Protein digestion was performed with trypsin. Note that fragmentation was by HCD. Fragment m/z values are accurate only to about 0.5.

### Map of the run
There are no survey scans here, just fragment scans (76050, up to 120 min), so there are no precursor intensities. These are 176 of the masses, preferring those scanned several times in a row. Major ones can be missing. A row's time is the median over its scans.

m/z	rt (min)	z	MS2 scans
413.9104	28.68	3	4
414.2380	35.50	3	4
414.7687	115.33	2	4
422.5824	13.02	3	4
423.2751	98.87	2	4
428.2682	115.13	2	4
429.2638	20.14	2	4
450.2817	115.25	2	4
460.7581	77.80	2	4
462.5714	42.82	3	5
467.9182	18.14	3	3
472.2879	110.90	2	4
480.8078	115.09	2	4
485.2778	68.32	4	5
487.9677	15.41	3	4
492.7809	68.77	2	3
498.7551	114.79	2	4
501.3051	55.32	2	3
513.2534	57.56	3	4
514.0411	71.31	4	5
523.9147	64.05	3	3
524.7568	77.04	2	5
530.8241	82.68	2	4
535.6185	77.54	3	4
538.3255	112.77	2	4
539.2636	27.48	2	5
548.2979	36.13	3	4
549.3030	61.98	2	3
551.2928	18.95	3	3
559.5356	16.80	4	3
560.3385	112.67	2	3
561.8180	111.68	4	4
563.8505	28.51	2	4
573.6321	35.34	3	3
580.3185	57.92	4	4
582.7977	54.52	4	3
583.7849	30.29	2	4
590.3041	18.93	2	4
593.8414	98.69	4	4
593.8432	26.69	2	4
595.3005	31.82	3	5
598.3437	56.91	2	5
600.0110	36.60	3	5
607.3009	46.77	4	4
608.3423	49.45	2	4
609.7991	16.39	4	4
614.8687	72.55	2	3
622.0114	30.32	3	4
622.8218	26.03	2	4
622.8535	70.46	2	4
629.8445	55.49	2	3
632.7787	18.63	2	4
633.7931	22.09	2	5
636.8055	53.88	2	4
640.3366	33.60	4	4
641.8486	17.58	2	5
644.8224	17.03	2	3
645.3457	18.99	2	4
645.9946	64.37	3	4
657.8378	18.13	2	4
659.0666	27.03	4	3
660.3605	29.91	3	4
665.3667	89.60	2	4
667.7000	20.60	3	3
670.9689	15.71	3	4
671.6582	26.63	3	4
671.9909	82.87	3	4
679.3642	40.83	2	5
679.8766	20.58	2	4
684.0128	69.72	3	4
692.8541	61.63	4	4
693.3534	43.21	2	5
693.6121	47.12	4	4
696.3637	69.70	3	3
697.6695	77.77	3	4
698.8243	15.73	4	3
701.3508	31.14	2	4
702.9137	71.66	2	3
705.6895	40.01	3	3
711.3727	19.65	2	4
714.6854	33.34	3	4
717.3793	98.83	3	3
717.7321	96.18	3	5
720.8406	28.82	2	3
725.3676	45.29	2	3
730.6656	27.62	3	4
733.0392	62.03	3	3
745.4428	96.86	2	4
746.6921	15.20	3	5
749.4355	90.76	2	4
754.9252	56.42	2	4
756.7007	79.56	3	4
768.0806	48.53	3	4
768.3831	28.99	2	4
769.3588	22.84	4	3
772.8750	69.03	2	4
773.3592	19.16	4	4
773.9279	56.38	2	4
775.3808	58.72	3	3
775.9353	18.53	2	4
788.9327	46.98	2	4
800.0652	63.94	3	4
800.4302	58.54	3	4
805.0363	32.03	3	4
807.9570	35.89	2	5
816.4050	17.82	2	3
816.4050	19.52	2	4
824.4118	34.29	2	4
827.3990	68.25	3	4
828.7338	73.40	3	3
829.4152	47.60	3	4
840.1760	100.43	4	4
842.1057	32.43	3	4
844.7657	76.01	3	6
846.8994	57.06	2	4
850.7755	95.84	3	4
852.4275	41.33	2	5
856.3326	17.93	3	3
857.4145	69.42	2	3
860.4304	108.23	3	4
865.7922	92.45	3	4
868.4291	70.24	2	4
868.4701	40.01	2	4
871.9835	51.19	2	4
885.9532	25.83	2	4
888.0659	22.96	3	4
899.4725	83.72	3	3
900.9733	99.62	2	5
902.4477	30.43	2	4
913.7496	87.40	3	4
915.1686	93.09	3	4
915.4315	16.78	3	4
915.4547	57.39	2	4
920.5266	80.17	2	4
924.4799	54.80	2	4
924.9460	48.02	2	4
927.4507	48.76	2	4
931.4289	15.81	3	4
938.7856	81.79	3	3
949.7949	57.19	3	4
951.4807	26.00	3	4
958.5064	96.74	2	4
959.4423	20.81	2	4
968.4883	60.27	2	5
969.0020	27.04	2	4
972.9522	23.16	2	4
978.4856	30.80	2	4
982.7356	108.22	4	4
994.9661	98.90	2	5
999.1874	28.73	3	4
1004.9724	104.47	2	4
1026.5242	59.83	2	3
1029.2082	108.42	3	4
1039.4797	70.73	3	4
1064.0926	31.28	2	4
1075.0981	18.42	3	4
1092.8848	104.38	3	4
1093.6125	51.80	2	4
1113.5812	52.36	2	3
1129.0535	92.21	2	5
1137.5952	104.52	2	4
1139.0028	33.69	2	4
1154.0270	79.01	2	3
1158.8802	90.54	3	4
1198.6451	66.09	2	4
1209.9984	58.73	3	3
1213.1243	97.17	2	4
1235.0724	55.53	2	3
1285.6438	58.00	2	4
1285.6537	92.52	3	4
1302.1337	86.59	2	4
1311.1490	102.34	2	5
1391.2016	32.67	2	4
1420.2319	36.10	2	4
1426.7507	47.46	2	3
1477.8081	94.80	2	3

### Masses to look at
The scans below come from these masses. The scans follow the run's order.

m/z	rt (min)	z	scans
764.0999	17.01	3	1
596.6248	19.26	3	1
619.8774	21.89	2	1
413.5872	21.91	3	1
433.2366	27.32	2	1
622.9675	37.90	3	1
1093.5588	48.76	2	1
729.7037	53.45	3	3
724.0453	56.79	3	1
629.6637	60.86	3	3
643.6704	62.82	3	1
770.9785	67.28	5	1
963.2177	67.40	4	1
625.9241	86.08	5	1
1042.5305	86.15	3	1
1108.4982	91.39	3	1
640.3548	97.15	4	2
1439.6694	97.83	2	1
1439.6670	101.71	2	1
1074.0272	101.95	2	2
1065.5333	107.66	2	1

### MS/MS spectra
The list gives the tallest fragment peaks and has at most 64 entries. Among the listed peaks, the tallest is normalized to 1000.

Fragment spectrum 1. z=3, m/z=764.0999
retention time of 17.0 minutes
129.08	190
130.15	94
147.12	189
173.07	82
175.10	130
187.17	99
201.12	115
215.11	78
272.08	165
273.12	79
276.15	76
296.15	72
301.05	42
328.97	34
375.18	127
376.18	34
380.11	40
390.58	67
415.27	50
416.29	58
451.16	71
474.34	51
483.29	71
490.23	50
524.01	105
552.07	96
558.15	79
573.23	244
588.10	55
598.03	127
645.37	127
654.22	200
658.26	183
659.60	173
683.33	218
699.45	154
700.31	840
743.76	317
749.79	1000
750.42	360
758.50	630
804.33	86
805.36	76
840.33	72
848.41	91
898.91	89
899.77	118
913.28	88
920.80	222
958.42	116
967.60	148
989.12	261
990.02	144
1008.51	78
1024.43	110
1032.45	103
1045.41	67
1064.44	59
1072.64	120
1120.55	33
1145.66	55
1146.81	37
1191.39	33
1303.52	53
Peak annotations:
y1+	147.12
y2+	276.15
y3+	375.18
y4+	490.23
y7+	804.33
y9+	1032.45
y17++	920.80
y18++	989.12
b2+	201.12
b4+	451.16
b10++	524.01
b14++	743.76
b20++	1072.64
y1-H2O+	129.08
b3-H2O+	296.15
a2+	173.07
a8+	848.41
b5+ or b16-H2O+++	552.07
y10++ or b11++	573.23
y6-H2O+ or b13++	658.26
b18++ or y8-NH3+	958.42
precursor-H2O+++	758.50
y3+ isotope	376.18
Best candidate: VTIHTARPGIVIGK(+43.01)KGEDVEK 0.85

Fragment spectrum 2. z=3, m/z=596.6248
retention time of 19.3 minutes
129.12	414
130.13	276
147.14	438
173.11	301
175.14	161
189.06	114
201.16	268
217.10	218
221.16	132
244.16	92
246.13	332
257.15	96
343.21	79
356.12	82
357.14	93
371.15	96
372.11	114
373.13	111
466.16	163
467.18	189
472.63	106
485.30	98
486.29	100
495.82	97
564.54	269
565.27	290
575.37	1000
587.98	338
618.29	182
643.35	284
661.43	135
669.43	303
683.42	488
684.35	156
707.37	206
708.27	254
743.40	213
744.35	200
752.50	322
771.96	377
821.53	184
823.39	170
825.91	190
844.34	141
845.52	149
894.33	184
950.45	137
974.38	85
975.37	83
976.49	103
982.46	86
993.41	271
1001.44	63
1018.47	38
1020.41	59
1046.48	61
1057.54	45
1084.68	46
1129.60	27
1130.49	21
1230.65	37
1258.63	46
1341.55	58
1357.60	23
Peak annotations:
y1+	147.14
y2+	246.13
y5+	618.29
y7+	844.34
y13++	752.50
y14++	825.91
b3+	372.11
b4++	244.16
b8++	472.63
b9+	1057.54
b11++	643.35
b12++	707.37
b13++	771.96
b14++	821.53
y1-H2O+	129.12
y3-H2O+	357.14
y4-H2O+	485.30
y4-NH3+	486.29
y13-H2O++	743.40
a2+	257.15
Best candidate: HM(+15.99)SDETARIIDQEVK 0.99

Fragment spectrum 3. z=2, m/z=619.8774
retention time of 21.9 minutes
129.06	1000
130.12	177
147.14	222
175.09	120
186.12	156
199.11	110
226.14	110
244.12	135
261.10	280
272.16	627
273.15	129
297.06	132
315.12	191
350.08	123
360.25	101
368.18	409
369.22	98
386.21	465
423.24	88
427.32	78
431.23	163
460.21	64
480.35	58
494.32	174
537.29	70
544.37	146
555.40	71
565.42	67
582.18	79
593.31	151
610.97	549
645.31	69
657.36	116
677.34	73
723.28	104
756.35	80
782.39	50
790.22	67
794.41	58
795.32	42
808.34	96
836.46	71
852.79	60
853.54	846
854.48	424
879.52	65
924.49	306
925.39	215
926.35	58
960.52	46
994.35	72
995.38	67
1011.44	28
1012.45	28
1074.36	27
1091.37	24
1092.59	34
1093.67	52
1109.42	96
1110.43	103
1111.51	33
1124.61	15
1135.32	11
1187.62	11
Peak annotations:
y1+	147.14
y2+	261.10
y3+	360.25
y4+	431.23
y5+	544.37
y6+	657.36
y7+	756.35
y8+	853.54
y8++	427.32
y9+	924.49
y11++	555.40
b3+	315.12
b4+	386.21
b6+	582.18
b8+	808.34
b9+	879.52
b11+	1092.59
y1-H2O+	129.06
y2-NH3+	244.12
y8-NH3+	836.46
b3-H2O+	297.06
b4-H2O+	368.18
b6-NH3+	565.42
b7-H2O+	677.34
b10-H2O+	960.52
precursor-H2O++	610.97
y8+ isotope	854.48
y9+ isotope	925.39
Best candidate: EGKAPVILAVNK 0.99

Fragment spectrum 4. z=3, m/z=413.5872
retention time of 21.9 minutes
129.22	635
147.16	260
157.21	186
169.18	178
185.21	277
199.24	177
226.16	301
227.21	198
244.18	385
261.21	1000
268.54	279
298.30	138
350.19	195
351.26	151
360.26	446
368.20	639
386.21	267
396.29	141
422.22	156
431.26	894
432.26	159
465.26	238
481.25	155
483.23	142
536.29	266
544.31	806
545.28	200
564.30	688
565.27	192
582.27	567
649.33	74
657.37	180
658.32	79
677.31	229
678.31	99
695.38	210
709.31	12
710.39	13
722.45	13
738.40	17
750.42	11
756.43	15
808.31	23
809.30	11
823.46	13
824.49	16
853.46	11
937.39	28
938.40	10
Same neutral mass as scan 3, at another charge and at about the same time. The peaks in common include scan 3's y1+, y2+, y3+, y4+, y5+, y6+, y7+ and y8+.
Peak annotations:
y1+	147.16
y2+	261.21
y3+	360.26
y4+	431.26
y5+	544.31
y6+	657.37
y7+	756.43
y8+	853.46
b4+	386.21
b5+	483.23
b6+	582.27
b7+	695.38
b8+	808.31
b4-H2O+	368.20
b5-H2O+	465.26
b6-H2O+	564.30
b10-NH3++ or b10-H2O++	481.25
y4+ isotope	432.26
y5+ isotope	545.28
b6-H2O+ isotope	565.27
y6+ isotope	658.32
b8+ isotope	809.30
Best candidate: EGKAPVILAVNK 0.99

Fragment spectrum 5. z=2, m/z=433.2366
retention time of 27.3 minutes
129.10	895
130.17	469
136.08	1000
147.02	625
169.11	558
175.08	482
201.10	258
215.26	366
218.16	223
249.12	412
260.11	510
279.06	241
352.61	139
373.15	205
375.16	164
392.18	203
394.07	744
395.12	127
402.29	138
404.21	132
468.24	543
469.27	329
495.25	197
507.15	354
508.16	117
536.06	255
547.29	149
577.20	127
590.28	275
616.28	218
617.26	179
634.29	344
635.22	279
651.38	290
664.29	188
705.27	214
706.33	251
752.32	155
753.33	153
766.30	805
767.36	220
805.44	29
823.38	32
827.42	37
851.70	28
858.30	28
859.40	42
Peak annotations:
y1+	147.02
y2+	260.11
y3+	373.15
y4+	536.06
y5+	651.38
y6+	766.30
b2+	215.26
y1-H2O+	129.10
immonium Y	136.08
y6+ isotope	767.36
Best candidate: VDDYIIK 0.95

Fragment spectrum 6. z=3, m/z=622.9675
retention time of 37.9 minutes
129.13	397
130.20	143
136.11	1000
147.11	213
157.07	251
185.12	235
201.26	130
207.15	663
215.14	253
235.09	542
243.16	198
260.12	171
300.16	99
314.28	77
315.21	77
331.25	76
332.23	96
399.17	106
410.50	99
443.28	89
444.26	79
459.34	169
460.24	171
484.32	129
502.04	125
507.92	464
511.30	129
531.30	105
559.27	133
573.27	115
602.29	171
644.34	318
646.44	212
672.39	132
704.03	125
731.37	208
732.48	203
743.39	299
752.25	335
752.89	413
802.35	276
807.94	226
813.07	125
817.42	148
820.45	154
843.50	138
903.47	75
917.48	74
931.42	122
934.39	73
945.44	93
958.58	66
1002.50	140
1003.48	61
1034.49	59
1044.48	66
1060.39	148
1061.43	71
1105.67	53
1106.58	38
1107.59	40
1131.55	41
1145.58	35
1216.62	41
Peak annotations:
y1+	147.11
y12++	646.44
y13++	704.03
b5+	459.34
b10+	945.44
b11+	1002.50
b11++	502.04
b15++	731.37
y1-H2O+	129.13
y5-NH3+	644.34
y8-NH3+	903.47
b2-H2O+	185.12
b3-NH3+	314.28
b11+ isotope	1003.48
Best candidate: MAKAGDVQSGGSDQERTK via the M+2 peak 0.98

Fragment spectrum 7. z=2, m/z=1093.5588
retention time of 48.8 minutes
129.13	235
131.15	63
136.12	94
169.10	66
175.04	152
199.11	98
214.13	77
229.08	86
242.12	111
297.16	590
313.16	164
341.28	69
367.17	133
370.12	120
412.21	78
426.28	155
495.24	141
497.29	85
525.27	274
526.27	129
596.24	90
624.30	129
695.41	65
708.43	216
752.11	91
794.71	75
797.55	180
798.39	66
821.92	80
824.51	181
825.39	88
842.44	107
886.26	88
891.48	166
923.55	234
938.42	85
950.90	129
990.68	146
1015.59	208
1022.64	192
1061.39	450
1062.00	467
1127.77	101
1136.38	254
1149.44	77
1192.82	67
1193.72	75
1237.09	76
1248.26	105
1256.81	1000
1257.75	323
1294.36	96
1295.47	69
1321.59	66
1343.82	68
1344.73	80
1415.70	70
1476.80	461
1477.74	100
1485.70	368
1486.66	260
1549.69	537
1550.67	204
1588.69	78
Peak annotations:
y1+	175.04
y8+	938.42
y12+	1321.59
y14+	1549.69
y17++	923.55
y19++	1022.64
y2-NH3+	229.08
y10-H2O+	1149.44
a4+	313.16
immonium Y	136.12
y14+ isotope	1550.67
Best candidate: AAPTPAKPMGPNDYM(+15.99)VIGLAR 0.75; alternatively AAPTPAKPM(+15.99)GPNDYMVIGLAR 0.10

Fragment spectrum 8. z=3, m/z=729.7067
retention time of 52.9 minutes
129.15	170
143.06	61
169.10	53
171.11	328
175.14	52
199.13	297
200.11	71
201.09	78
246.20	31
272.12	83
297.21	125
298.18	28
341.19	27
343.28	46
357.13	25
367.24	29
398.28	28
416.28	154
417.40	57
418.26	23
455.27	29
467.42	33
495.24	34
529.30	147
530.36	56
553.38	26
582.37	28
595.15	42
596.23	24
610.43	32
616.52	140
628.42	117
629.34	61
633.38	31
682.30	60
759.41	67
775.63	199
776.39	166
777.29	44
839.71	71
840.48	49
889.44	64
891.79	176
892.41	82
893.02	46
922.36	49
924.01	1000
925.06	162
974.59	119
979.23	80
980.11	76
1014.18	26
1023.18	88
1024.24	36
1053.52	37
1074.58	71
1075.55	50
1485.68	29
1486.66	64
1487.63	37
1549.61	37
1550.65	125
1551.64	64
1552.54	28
Peak annotations:
y1+	175.14
y2+	246.20
y4+	416.28
y5+	529.30
y6+	628.42
y7+	759.41
y8+	922.36
y14+	1550.65
y14++	775.63
y17++	924.01
y18++	974.59
y19++	1023.18
b2+	143.06
b4++	171.11
b13++	633.38
y4-H2O+	398.28
y17+++ or y11-H2O++	616.52
y4+ isotope	417.40
y5+ isotope	530.36
y6+ isotope	629.34
y14+ isotope	1551.64
Best candidate: AAPTPAKPM(+15.99)GPN(+0.98)DYMVIGLAR 0.50; alternatively AAPTPAKPMGPN(+0.98)DYM(+15.99)VIGLAR 0.40

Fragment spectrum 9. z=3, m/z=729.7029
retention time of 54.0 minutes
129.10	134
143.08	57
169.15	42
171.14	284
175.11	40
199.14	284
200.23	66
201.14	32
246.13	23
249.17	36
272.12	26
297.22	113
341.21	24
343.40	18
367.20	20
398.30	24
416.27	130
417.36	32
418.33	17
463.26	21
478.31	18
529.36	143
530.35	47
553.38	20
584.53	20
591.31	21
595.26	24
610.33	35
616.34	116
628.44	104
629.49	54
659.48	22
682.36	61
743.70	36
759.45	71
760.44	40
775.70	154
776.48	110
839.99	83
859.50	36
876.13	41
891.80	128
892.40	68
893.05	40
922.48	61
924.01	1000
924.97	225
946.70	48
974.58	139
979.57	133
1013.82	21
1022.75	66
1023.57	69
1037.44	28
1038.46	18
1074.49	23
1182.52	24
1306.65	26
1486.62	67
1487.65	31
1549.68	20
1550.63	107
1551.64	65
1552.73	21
Peak annotations:
y1+	175.11
y2+	246.13
y4+	416.27
y5+	529.36
y6+	628.44
y7+	759.45
y8+	922.48
y9+	1037.44
y12+	1306.65
y14+	1550.63
y14++	775.70
y15++	839.99
y17++	924.01
y18++	974.58
b2+	143.08
y4-H2O+	398.30
b4++ or y3-H2O++	171.14
y11-H2O++ or y17+++	616.34
y4+ isotope	417.36
y5+ isotope	530.35
y6+ isotope	629.49
y7+ isotope	760.44
y9+ isotope	1038.46
y14+ isotope	1551.64
Best candidate: AAPTPAKPM(+15.99)GPN(+0.98)DYMVIGLAR 0.90

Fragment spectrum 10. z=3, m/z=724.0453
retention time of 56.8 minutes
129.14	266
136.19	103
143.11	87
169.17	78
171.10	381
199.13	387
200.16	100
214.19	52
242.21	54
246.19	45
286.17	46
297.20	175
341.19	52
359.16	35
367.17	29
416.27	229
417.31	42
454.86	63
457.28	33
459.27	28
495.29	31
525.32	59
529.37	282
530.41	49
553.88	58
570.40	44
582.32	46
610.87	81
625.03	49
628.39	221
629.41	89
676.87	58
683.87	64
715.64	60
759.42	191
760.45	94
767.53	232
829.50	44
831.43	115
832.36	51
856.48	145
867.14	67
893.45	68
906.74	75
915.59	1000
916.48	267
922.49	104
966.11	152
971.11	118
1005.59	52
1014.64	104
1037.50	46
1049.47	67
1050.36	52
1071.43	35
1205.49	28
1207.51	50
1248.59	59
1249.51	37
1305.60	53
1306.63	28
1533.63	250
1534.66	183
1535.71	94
Relative to scan 9, this peptide measures about 16.97 Da lighter. Shared peaks include scan 9's b2+, y2+, y4+, y5+, y6+, y7+ and y9+. Shifted by that mass, divided by the ion's charge: scan 9's y14+ to 1533.63, y14++ to 767.53, y15++ to 831.43, y17++ to 915.59, y18++ to 966.11.
Peak annotations:
y2+	246.19
y3+	359.16
y4+	416.27
y5+	529.37
y6+	628.39
y7+	759.42
y9+	1037.50
y12+	1305.60
y14+	1533.63
y14++	767.53
y15++	831.43
y16++	867.14
y17++	915.59
y17+++	610.87
y18++	966.11
y19++	1014.64
b2+	143.11
b4++	171.10
y19-H2O++	1005.59
y8+ or b10+	922.49
immonium Y	136.19
y4+ isotope	417.31
y5+ isotope	530.41
y6+ isotope	629.41
y7+ isotope	760.45
y12+ isotope	1306.63
y14+ isotope	1534.66
Best candidate: AAPTPAKPMGPNDYMVIGLAR 0.99

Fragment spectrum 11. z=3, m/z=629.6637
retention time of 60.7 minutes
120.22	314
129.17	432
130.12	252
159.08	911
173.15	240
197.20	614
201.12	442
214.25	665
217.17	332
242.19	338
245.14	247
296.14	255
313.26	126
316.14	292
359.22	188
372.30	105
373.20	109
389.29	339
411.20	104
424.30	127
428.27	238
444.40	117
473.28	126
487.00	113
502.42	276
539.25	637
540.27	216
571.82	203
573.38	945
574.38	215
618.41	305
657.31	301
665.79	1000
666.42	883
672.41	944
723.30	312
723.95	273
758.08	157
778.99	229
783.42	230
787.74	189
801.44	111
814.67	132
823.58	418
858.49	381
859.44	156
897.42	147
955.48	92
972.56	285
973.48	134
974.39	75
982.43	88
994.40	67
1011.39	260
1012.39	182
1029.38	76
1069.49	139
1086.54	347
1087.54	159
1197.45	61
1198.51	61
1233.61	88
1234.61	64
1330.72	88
Peak annotations:
y3+	389.29
y4+	502.42
y5+	573.38
y6+	672.41
y7+	858.49
y8+	972.56
y8++	487.00
y9+	1086.54
y10+	1233.61
y11+	1330.72
y11++	665.79
y11+++	444.40
y12++	723.30
y13++	787.74
y14++	823.58
b2+	242.19
b3+	313.26
b7+	801.44
b9+	1029.38
y1-H2O+	129.17
y3-NH3+	372.30
y13-H2O++	778.99
y14-H2O++	814.67
b3-NH3+	296.14
b4-H2O+	424.30
b5-H2O+	539.25
b7-H2O+	783.42
b8-H2O+	897.42
b10-H2O+	1197.45
b10-NH3+	1198.51
a2+	214.25
immonium F	120.22
immonium W	159.08
y5+ isotope	574.38
y7+ isotope	859.44
y8+ isotope	973.48
y9+ isotope	1087.54
y10+ isotope	1234.61
Best candidate: QLAEDPFNNWVALNKK 0.99

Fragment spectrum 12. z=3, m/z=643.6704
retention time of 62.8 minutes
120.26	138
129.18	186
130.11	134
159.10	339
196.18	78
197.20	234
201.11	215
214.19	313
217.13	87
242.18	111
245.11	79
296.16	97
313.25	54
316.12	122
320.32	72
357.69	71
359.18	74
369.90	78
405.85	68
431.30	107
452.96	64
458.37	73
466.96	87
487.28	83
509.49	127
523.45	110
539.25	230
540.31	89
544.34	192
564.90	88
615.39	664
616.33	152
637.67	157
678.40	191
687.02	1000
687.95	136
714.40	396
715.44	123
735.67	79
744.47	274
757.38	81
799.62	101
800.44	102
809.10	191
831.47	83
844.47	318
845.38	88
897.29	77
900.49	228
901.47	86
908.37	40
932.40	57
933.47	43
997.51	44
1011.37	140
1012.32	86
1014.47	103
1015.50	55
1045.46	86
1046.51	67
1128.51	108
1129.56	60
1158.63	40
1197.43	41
Against scan 11, the neutral mass is about 42.02 Da heavier. Recurring here: scan 11's b2+ and b3+. Shifted by that mass: scan 11's y3+ to 431.30, y4+ to 544.34, y5+ to 615.39, y6+ to 714.40, y7+ to 900.49.
Peak annotations:
y3+	431.30
y4+	544.34
y5+	615.39
y6+	714.40
y6++	357.69
y7+	900.49
y8+	1014.47
y9+	1128.51
y9++	564.90
y11++	687.02
y12++	744.47
y13++	809.10
y14++	844.47
b2+	242.18
b3+	313.25
y1-H2O+	129.18
y8-NH3+	997.51
b3-NH3+	296.16
b5-H2O+	539.25
b10-H2O+	1197.43
a2+	214.19
precursor-H2O+++	637.67
immonium W	159.10
b5-H2O+ isotope	540.31
y5+ isotope	616.33
y6+ isotope	715.44
y7+ isotope	901.47
y8+ isotope	1015.50
y9+ isotope	1129.56
Best candidate: QLAEDPFNNWVALNK(+42.01)K 0.80

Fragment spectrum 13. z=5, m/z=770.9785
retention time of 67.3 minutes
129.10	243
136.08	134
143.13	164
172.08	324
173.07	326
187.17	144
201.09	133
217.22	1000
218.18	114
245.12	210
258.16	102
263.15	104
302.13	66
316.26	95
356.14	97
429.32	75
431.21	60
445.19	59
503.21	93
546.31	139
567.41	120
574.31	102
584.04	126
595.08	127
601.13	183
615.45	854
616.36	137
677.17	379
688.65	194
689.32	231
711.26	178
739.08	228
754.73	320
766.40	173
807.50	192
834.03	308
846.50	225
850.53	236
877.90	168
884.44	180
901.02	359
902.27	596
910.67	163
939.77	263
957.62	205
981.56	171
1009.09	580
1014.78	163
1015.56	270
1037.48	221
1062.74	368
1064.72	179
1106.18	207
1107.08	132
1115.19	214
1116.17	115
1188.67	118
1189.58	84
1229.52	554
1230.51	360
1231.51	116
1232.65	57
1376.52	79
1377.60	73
Peak annotations:
y4+	503.21
y5+	574.31
y6+	711.26
y10+	1229.52
y10++	615.45
y11+	1376.52
y14++	846.50
y23+++	902.27
b2+	245.12
b5+	546.31
y1-H2O+	129.10
a2+	217.22
y3-H2O+ or y6++	356.14
immonium Y	136.08
y10+ isotope	1230.51
y11+ isotope	1377.60
Best candidate: MIPGFEDGIKGHKAGEEFTIDVTFPEEYHAENLK via the M+2 peak 0.90

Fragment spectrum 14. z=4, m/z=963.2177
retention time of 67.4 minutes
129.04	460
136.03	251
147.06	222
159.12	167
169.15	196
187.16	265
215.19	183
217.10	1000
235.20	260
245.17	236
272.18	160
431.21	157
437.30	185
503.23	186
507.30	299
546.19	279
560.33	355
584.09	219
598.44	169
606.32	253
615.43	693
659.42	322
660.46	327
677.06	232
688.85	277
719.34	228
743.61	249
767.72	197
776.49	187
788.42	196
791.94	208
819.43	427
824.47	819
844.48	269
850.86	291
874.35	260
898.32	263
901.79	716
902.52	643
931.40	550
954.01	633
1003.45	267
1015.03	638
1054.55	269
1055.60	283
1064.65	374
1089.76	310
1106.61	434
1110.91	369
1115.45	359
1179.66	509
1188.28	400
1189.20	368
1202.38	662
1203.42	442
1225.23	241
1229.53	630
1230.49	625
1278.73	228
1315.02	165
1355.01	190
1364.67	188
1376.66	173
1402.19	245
Peak annotations:
y1+	147.06
y4+	503.23
y7+	874.35
y8+	1003.45
y10+	1229.53
y10++	615.43
y11+	1376.66
y11++	688.85
y23+++	902.52
y32+++	1202.38
b2+	245.17
b5+	546.19
y1-H2O+	129.04
a2+	217.10
immonium Y	136.03
Best candidate: MIPGFEDGIKGHKAGEEFTIDVTFPEEYHAENLK via the M+1 peak 0.90

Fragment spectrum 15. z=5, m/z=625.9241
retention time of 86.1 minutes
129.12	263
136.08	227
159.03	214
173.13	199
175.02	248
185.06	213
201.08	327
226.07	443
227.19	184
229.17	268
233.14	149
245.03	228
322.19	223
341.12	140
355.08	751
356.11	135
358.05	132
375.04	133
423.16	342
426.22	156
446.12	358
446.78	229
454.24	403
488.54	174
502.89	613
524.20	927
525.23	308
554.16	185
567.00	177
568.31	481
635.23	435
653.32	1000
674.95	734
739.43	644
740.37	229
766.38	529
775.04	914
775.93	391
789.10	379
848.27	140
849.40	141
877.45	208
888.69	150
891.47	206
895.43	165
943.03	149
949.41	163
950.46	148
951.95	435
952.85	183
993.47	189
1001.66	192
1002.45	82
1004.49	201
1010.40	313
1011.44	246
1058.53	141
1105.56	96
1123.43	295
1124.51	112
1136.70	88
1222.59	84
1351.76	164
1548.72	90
Peak annotations: -
Best candidate: unknown

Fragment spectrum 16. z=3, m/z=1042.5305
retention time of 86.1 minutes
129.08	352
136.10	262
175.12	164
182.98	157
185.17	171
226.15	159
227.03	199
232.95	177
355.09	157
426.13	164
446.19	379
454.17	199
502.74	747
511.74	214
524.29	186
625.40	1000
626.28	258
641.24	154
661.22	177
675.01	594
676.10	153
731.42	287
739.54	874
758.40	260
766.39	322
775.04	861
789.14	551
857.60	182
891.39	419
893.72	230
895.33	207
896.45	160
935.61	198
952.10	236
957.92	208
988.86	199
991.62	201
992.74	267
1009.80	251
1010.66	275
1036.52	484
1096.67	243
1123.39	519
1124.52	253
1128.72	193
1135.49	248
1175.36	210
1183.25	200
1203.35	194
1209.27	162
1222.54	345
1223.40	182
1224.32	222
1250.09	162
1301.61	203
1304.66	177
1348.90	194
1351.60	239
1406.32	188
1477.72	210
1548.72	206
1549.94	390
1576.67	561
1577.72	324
Peak annotations:
y1+	175.12
y4+	524.29
y6+	766.39
y7+	895.33
y8+	1010.66
y9+	1123.39
y10+	1222.54
y11+	1351.60
y13+	1576.67
y13++	789.14
b13+	1549.94
b22++	1301.61
b24+++	935.61
b2-H2O+	232.95
precursor-H2O+++	1036.52
immonium Y	136.10
y9+ isotope	1124.52
y10+ isotope	1223.40
y13+ isotope	1577.72
Best candidate: LHK(+43.01)AHYVLMNVEAPQEVIDELETTFR 0.35

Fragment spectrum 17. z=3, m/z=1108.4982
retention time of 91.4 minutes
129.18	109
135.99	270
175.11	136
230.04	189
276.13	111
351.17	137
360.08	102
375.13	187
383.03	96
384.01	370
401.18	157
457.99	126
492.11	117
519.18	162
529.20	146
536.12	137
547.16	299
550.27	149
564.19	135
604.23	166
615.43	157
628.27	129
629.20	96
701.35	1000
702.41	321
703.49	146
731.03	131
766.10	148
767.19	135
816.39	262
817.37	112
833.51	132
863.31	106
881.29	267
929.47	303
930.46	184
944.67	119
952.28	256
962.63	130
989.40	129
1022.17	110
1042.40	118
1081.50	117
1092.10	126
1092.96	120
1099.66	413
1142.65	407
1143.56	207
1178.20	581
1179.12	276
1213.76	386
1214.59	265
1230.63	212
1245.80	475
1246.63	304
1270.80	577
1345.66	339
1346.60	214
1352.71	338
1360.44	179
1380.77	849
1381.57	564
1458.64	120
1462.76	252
Peak annotations:
y1+	175.11
y2+	276.13
y3+	375.13
y5+	604.23
y6+	701.35
y6++	351.17
y7+	816.39
y8+	929.47
y10+	1099.66
y10++	550.27
y11+	1230.63
y12+	1345.66
y13+	1458.64
y19++	1092.10
y20++	1142.65
y21++	1178.20
y22++	1213.76
y23++	1270.80
y25++	1380.77
b3+	230.04
b5+	401.18
b6+	564.19
b26++	1360.44
y10-H2O+	1081.50
b5-H2O+	383.03
b6-NH3+	547.16
b10-NH3+	952.28
b24-H2O++	1245.80
a6+	536.12
b9-NH3+ or y16++	881.29
immonium Y	135.99
y6+ isotope	702.41
y7+ isotope	817.37
y8+ isotope	930.46
y12+ isotope	1346.60
Best candidate: GGDGNYGYNAATEEYGN(+0.98)MIDMGILDPTKVTR 0.85

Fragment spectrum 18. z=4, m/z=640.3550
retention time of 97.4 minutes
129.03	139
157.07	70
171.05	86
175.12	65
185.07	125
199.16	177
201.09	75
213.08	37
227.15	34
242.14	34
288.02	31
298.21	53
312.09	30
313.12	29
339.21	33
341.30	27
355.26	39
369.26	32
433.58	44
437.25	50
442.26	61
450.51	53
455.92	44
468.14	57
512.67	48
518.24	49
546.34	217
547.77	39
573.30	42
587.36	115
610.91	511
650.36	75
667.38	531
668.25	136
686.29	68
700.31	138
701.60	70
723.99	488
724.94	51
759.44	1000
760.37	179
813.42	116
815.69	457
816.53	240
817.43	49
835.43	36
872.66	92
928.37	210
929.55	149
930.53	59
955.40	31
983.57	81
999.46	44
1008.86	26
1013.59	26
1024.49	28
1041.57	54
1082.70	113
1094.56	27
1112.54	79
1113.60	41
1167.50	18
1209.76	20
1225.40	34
Peak annotations:
y1+	175.12
y3+	437.25
y5+	650.36
y9++	546.34
y10++	610.91
y11++	667.38
y12++	723.99
y13++	759.44
y15++	872.66
b2+	242.14
b7+	700.31
b9+	928.37
b10+	1041.57
b11+	1112.54
y1-H2O+	157.07
b10-NH3+	1024.49
b11-H2O+	1094.56
b11-H2O++	547.77
y22+++ or y14++	815.69
b9+ isotope	929.55
b11+ isotope	1113.60
Best candidate: LKGNTGEN(+0.98)LLALLEGRLDNVVYR 0.55; alternatively LKGN(+0.98)TGENLLALLEGRLDNVVYR 0.40

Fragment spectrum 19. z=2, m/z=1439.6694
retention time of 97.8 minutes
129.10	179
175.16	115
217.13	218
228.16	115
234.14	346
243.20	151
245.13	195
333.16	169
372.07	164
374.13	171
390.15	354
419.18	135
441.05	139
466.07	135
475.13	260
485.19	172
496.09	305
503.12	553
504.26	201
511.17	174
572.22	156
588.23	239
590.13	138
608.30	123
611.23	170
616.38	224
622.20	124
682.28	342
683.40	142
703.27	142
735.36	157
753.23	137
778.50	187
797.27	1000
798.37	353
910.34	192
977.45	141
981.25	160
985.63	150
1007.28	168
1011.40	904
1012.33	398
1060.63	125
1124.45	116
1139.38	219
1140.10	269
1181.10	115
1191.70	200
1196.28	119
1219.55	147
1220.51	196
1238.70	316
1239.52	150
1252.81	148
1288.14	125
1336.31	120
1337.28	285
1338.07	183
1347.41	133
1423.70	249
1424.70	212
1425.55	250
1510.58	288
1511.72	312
Peak annotations:
y2+	234.14
y3+	333.16
y4+	496.09
y5+	611.23
y6+	682.28
y7+	797.27
y8+	910.34
y9+	1011.40
y10+	1124.45
y11+	1238.70
y13+	1423.70
y14+	1510.58
y23++	1252.81
b2+	245.13
b3+	374.13
b4+	503.12
b5+	616.38
b6+	703.27
b8+	981.25
b10+	1139.38
b14+	1511.72
y1-H2O+	129.10
y11-H2O+	1220.51
b4-H2O+	485.19
a4+	475.13
a5+	588.23
a2+ or y2-NH3+	217.13
b4+ isotope	504.26
y6+ isotope	683.40
y7+ isotope	798.37
y9+ isotope	1012.33
y11+ isotope	1239.52
y13+ isotope	1424.70
Best candidate: LMEEISYDASDLSGQNITIDADYVSK via the M+1 peak 0.75; alternatively LMEEISYDASDLSGQN(+0.98)ITIDADYVSK 0.05; alternatively LMEEISYDASDLSGQ(+0.98)NITIDADYVSK 0.05

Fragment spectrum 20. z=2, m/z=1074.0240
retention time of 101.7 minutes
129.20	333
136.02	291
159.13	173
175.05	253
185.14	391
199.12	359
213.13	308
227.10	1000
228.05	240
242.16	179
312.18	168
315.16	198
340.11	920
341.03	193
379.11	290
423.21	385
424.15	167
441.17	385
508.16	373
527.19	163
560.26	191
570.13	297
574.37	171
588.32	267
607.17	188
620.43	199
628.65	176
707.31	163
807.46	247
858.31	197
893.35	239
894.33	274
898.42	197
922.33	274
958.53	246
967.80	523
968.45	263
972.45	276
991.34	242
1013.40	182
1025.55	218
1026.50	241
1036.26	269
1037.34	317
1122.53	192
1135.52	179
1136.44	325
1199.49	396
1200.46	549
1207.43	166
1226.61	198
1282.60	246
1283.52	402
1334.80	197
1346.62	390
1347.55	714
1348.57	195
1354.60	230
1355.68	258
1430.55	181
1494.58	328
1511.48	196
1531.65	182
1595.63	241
Peak annotations:
y1+	175.05
y3+	379.11
y4+	508.16
y5+	607.17
y7+	807.46
y8+	922.33
y9+	1037.34
y10+	1200.46
y11+	1347.55
y12+	1494.58
y13+	1595.63
y16++	967.80
b2+	213.13
a2+	185.14
immonium Y	136.02
y11+ isotope	1348.57
Best candidate: IVPELTFFYDN(+0.98)SLVEGM(+15.99)R 0.98

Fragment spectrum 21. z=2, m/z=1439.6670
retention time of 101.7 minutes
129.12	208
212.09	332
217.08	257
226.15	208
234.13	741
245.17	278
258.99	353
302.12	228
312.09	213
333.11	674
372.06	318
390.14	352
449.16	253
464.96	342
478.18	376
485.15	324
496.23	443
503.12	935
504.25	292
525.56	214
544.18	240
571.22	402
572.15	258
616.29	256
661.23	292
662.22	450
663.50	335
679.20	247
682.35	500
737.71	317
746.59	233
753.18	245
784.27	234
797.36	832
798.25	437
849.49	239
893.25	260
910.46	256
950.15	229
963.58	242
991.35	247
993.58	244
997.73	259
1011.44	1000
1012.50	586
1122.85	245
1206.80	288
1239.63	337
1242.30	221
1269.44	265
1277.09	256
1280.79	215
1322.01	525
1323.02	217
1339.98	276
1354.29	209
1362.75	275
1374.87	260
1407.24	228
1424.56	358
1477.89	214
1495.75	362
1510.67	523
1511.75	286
Peak annotations:
y2+	234.13
y3+	333.11
y4+	496.23
y6+	682.35
y7+	797.36
y8+	910.46
y9+	1011.44
y11+	1239.63
y13+	1424.56
b2+	245.17
b4+	503.12
b5+	616.29
y1-H2O+	129.12
y8-NH3+	893.25
y9-H2O+	993.58
b4-H2O+	485.15
a2+ or y2-NH3+	217.08
b4+ isotope	504.25
y7+ isotope	798.25
y9+ isotope	1012.50
Best candidate: LMEEISYDASDLSGQN(+0.98)ITIDADYVSK 0.80; alternatively LMEEISYDASDLSGQ(+0.98)NITIDADYVSK 0.10

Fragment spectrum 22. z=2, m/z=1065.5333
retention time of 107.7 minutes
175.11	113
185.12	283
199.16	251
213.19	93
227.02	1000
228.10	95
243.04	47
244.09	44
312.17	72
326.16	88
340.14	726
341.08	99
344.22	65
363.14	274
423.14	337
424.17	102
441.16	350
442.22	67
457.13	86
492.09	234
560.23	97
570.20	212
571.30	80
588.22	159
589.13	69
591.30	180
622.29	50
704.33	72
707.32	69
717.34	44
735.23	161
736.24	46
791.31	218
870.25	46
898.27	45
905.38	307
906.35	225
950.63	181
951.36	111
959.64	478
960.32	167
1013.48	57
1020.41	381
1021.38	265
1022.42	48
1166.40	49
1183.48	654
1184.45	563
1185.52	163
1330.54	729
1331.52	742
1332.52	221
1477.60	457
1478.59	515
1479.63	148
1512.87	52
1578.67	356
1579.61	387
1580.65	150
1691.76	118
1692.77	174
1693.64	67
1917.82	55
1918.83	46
Compared with scan 20, this peptide measures about 16.98 Da lighter. Shared peaks include that scan's b2+ and y1+. Moved by the same mass: scan 20's y8+ to 905.38, y9+ to 1020.41, y10+ to 1183.48, y11+ to 1330.54, y12+ to 1477.60.
Peak annotations:
y1+	175.11
y3+	363.14
y4+	492.09
y5+	591.30
y6+	704.33
y7+	791.31
y8+	905.38
y9+	1020.41
y10+	1183.48
y11+	1330.54
y12+	1477.60
y13+	1578.67
y14+	1691.76
y16+	1917.82
y16++	959.64
b2+	213.19
y10-NH3+	1166.40
y16-H2O++	950.63
a2+	185.12
y8+ isotope	906.35
y9+ isotope	1021.38
y10+ isotope	1184.45
y11+ isotope	1331.52
y12+ isotope	1478.59
y13+ isotope	1579.61
y16+ isotope	1918.83
Best candidate: IVPELTFFYDNSLVEGMR 0.99

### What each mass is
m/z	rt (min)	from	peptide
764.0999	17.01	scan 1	VTIHTARPGIVIGK(+43.01)KGEDVEK
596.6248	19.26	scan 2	HM(+15.99)SDETARIIDQEVK
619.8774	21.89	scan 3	EGKAPVILAVNK
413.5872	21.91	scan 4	EGKAPVILAVNK
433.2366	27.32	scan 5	VDDYIIK
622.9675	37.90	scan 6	MAKAGDVQSGGSDQERTK via the M+2 peak
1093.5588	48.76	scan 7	AAPTPAKPMGPNDYM(+15.99)VIGLAR (site uncertain)
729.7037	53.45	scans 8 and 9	AAPTPAKPM(+15.99)GPN(+0.98)DYMVIGLAR
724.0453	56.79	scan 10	AAPTPAKPMGPNDYMVIGLAR
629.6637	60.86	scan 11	QLAEDPFNNWVALNKK
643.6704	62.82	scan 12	QLAEDPFNNWVALNK(+42.01)K (uncertain)
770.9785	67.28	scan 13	MIPGFEDGIKGHKAGEEFTIDVTFPEEYHAENLK via the M+2 peak
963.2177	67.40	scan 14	MIPGFEDGIKGHKAGEEFTIDVTFPEEYHAENLK via the M+1 peak
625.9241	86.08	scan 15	not assigned
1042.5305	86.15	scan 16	LHK(+43.01)AHYVLMNVEAPQEVIDELETTFR (only a guess)
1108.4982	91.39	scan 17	GGDGNYGYNAATEEYGN(+0.98)MIDMGILDPTKVTR
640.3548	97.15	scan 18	LKGNTGEN(+0.98)LLALLEGRLDNVVYR (site uncertain)
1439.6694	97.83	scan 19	LMEEISYDASDLSGQNITIDADYVSK via the M+1 peak (modification uncertain)
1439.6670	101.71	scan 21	LMEEISYDASDLSGQN(+0.98)ITIDADYVSK (site uncertain)
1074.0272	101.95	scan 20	IVPELTFFYDN(+0.98)SLVEGM(+15.99)R
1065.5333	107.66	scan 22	IVPELTFFYDNSLVEGMR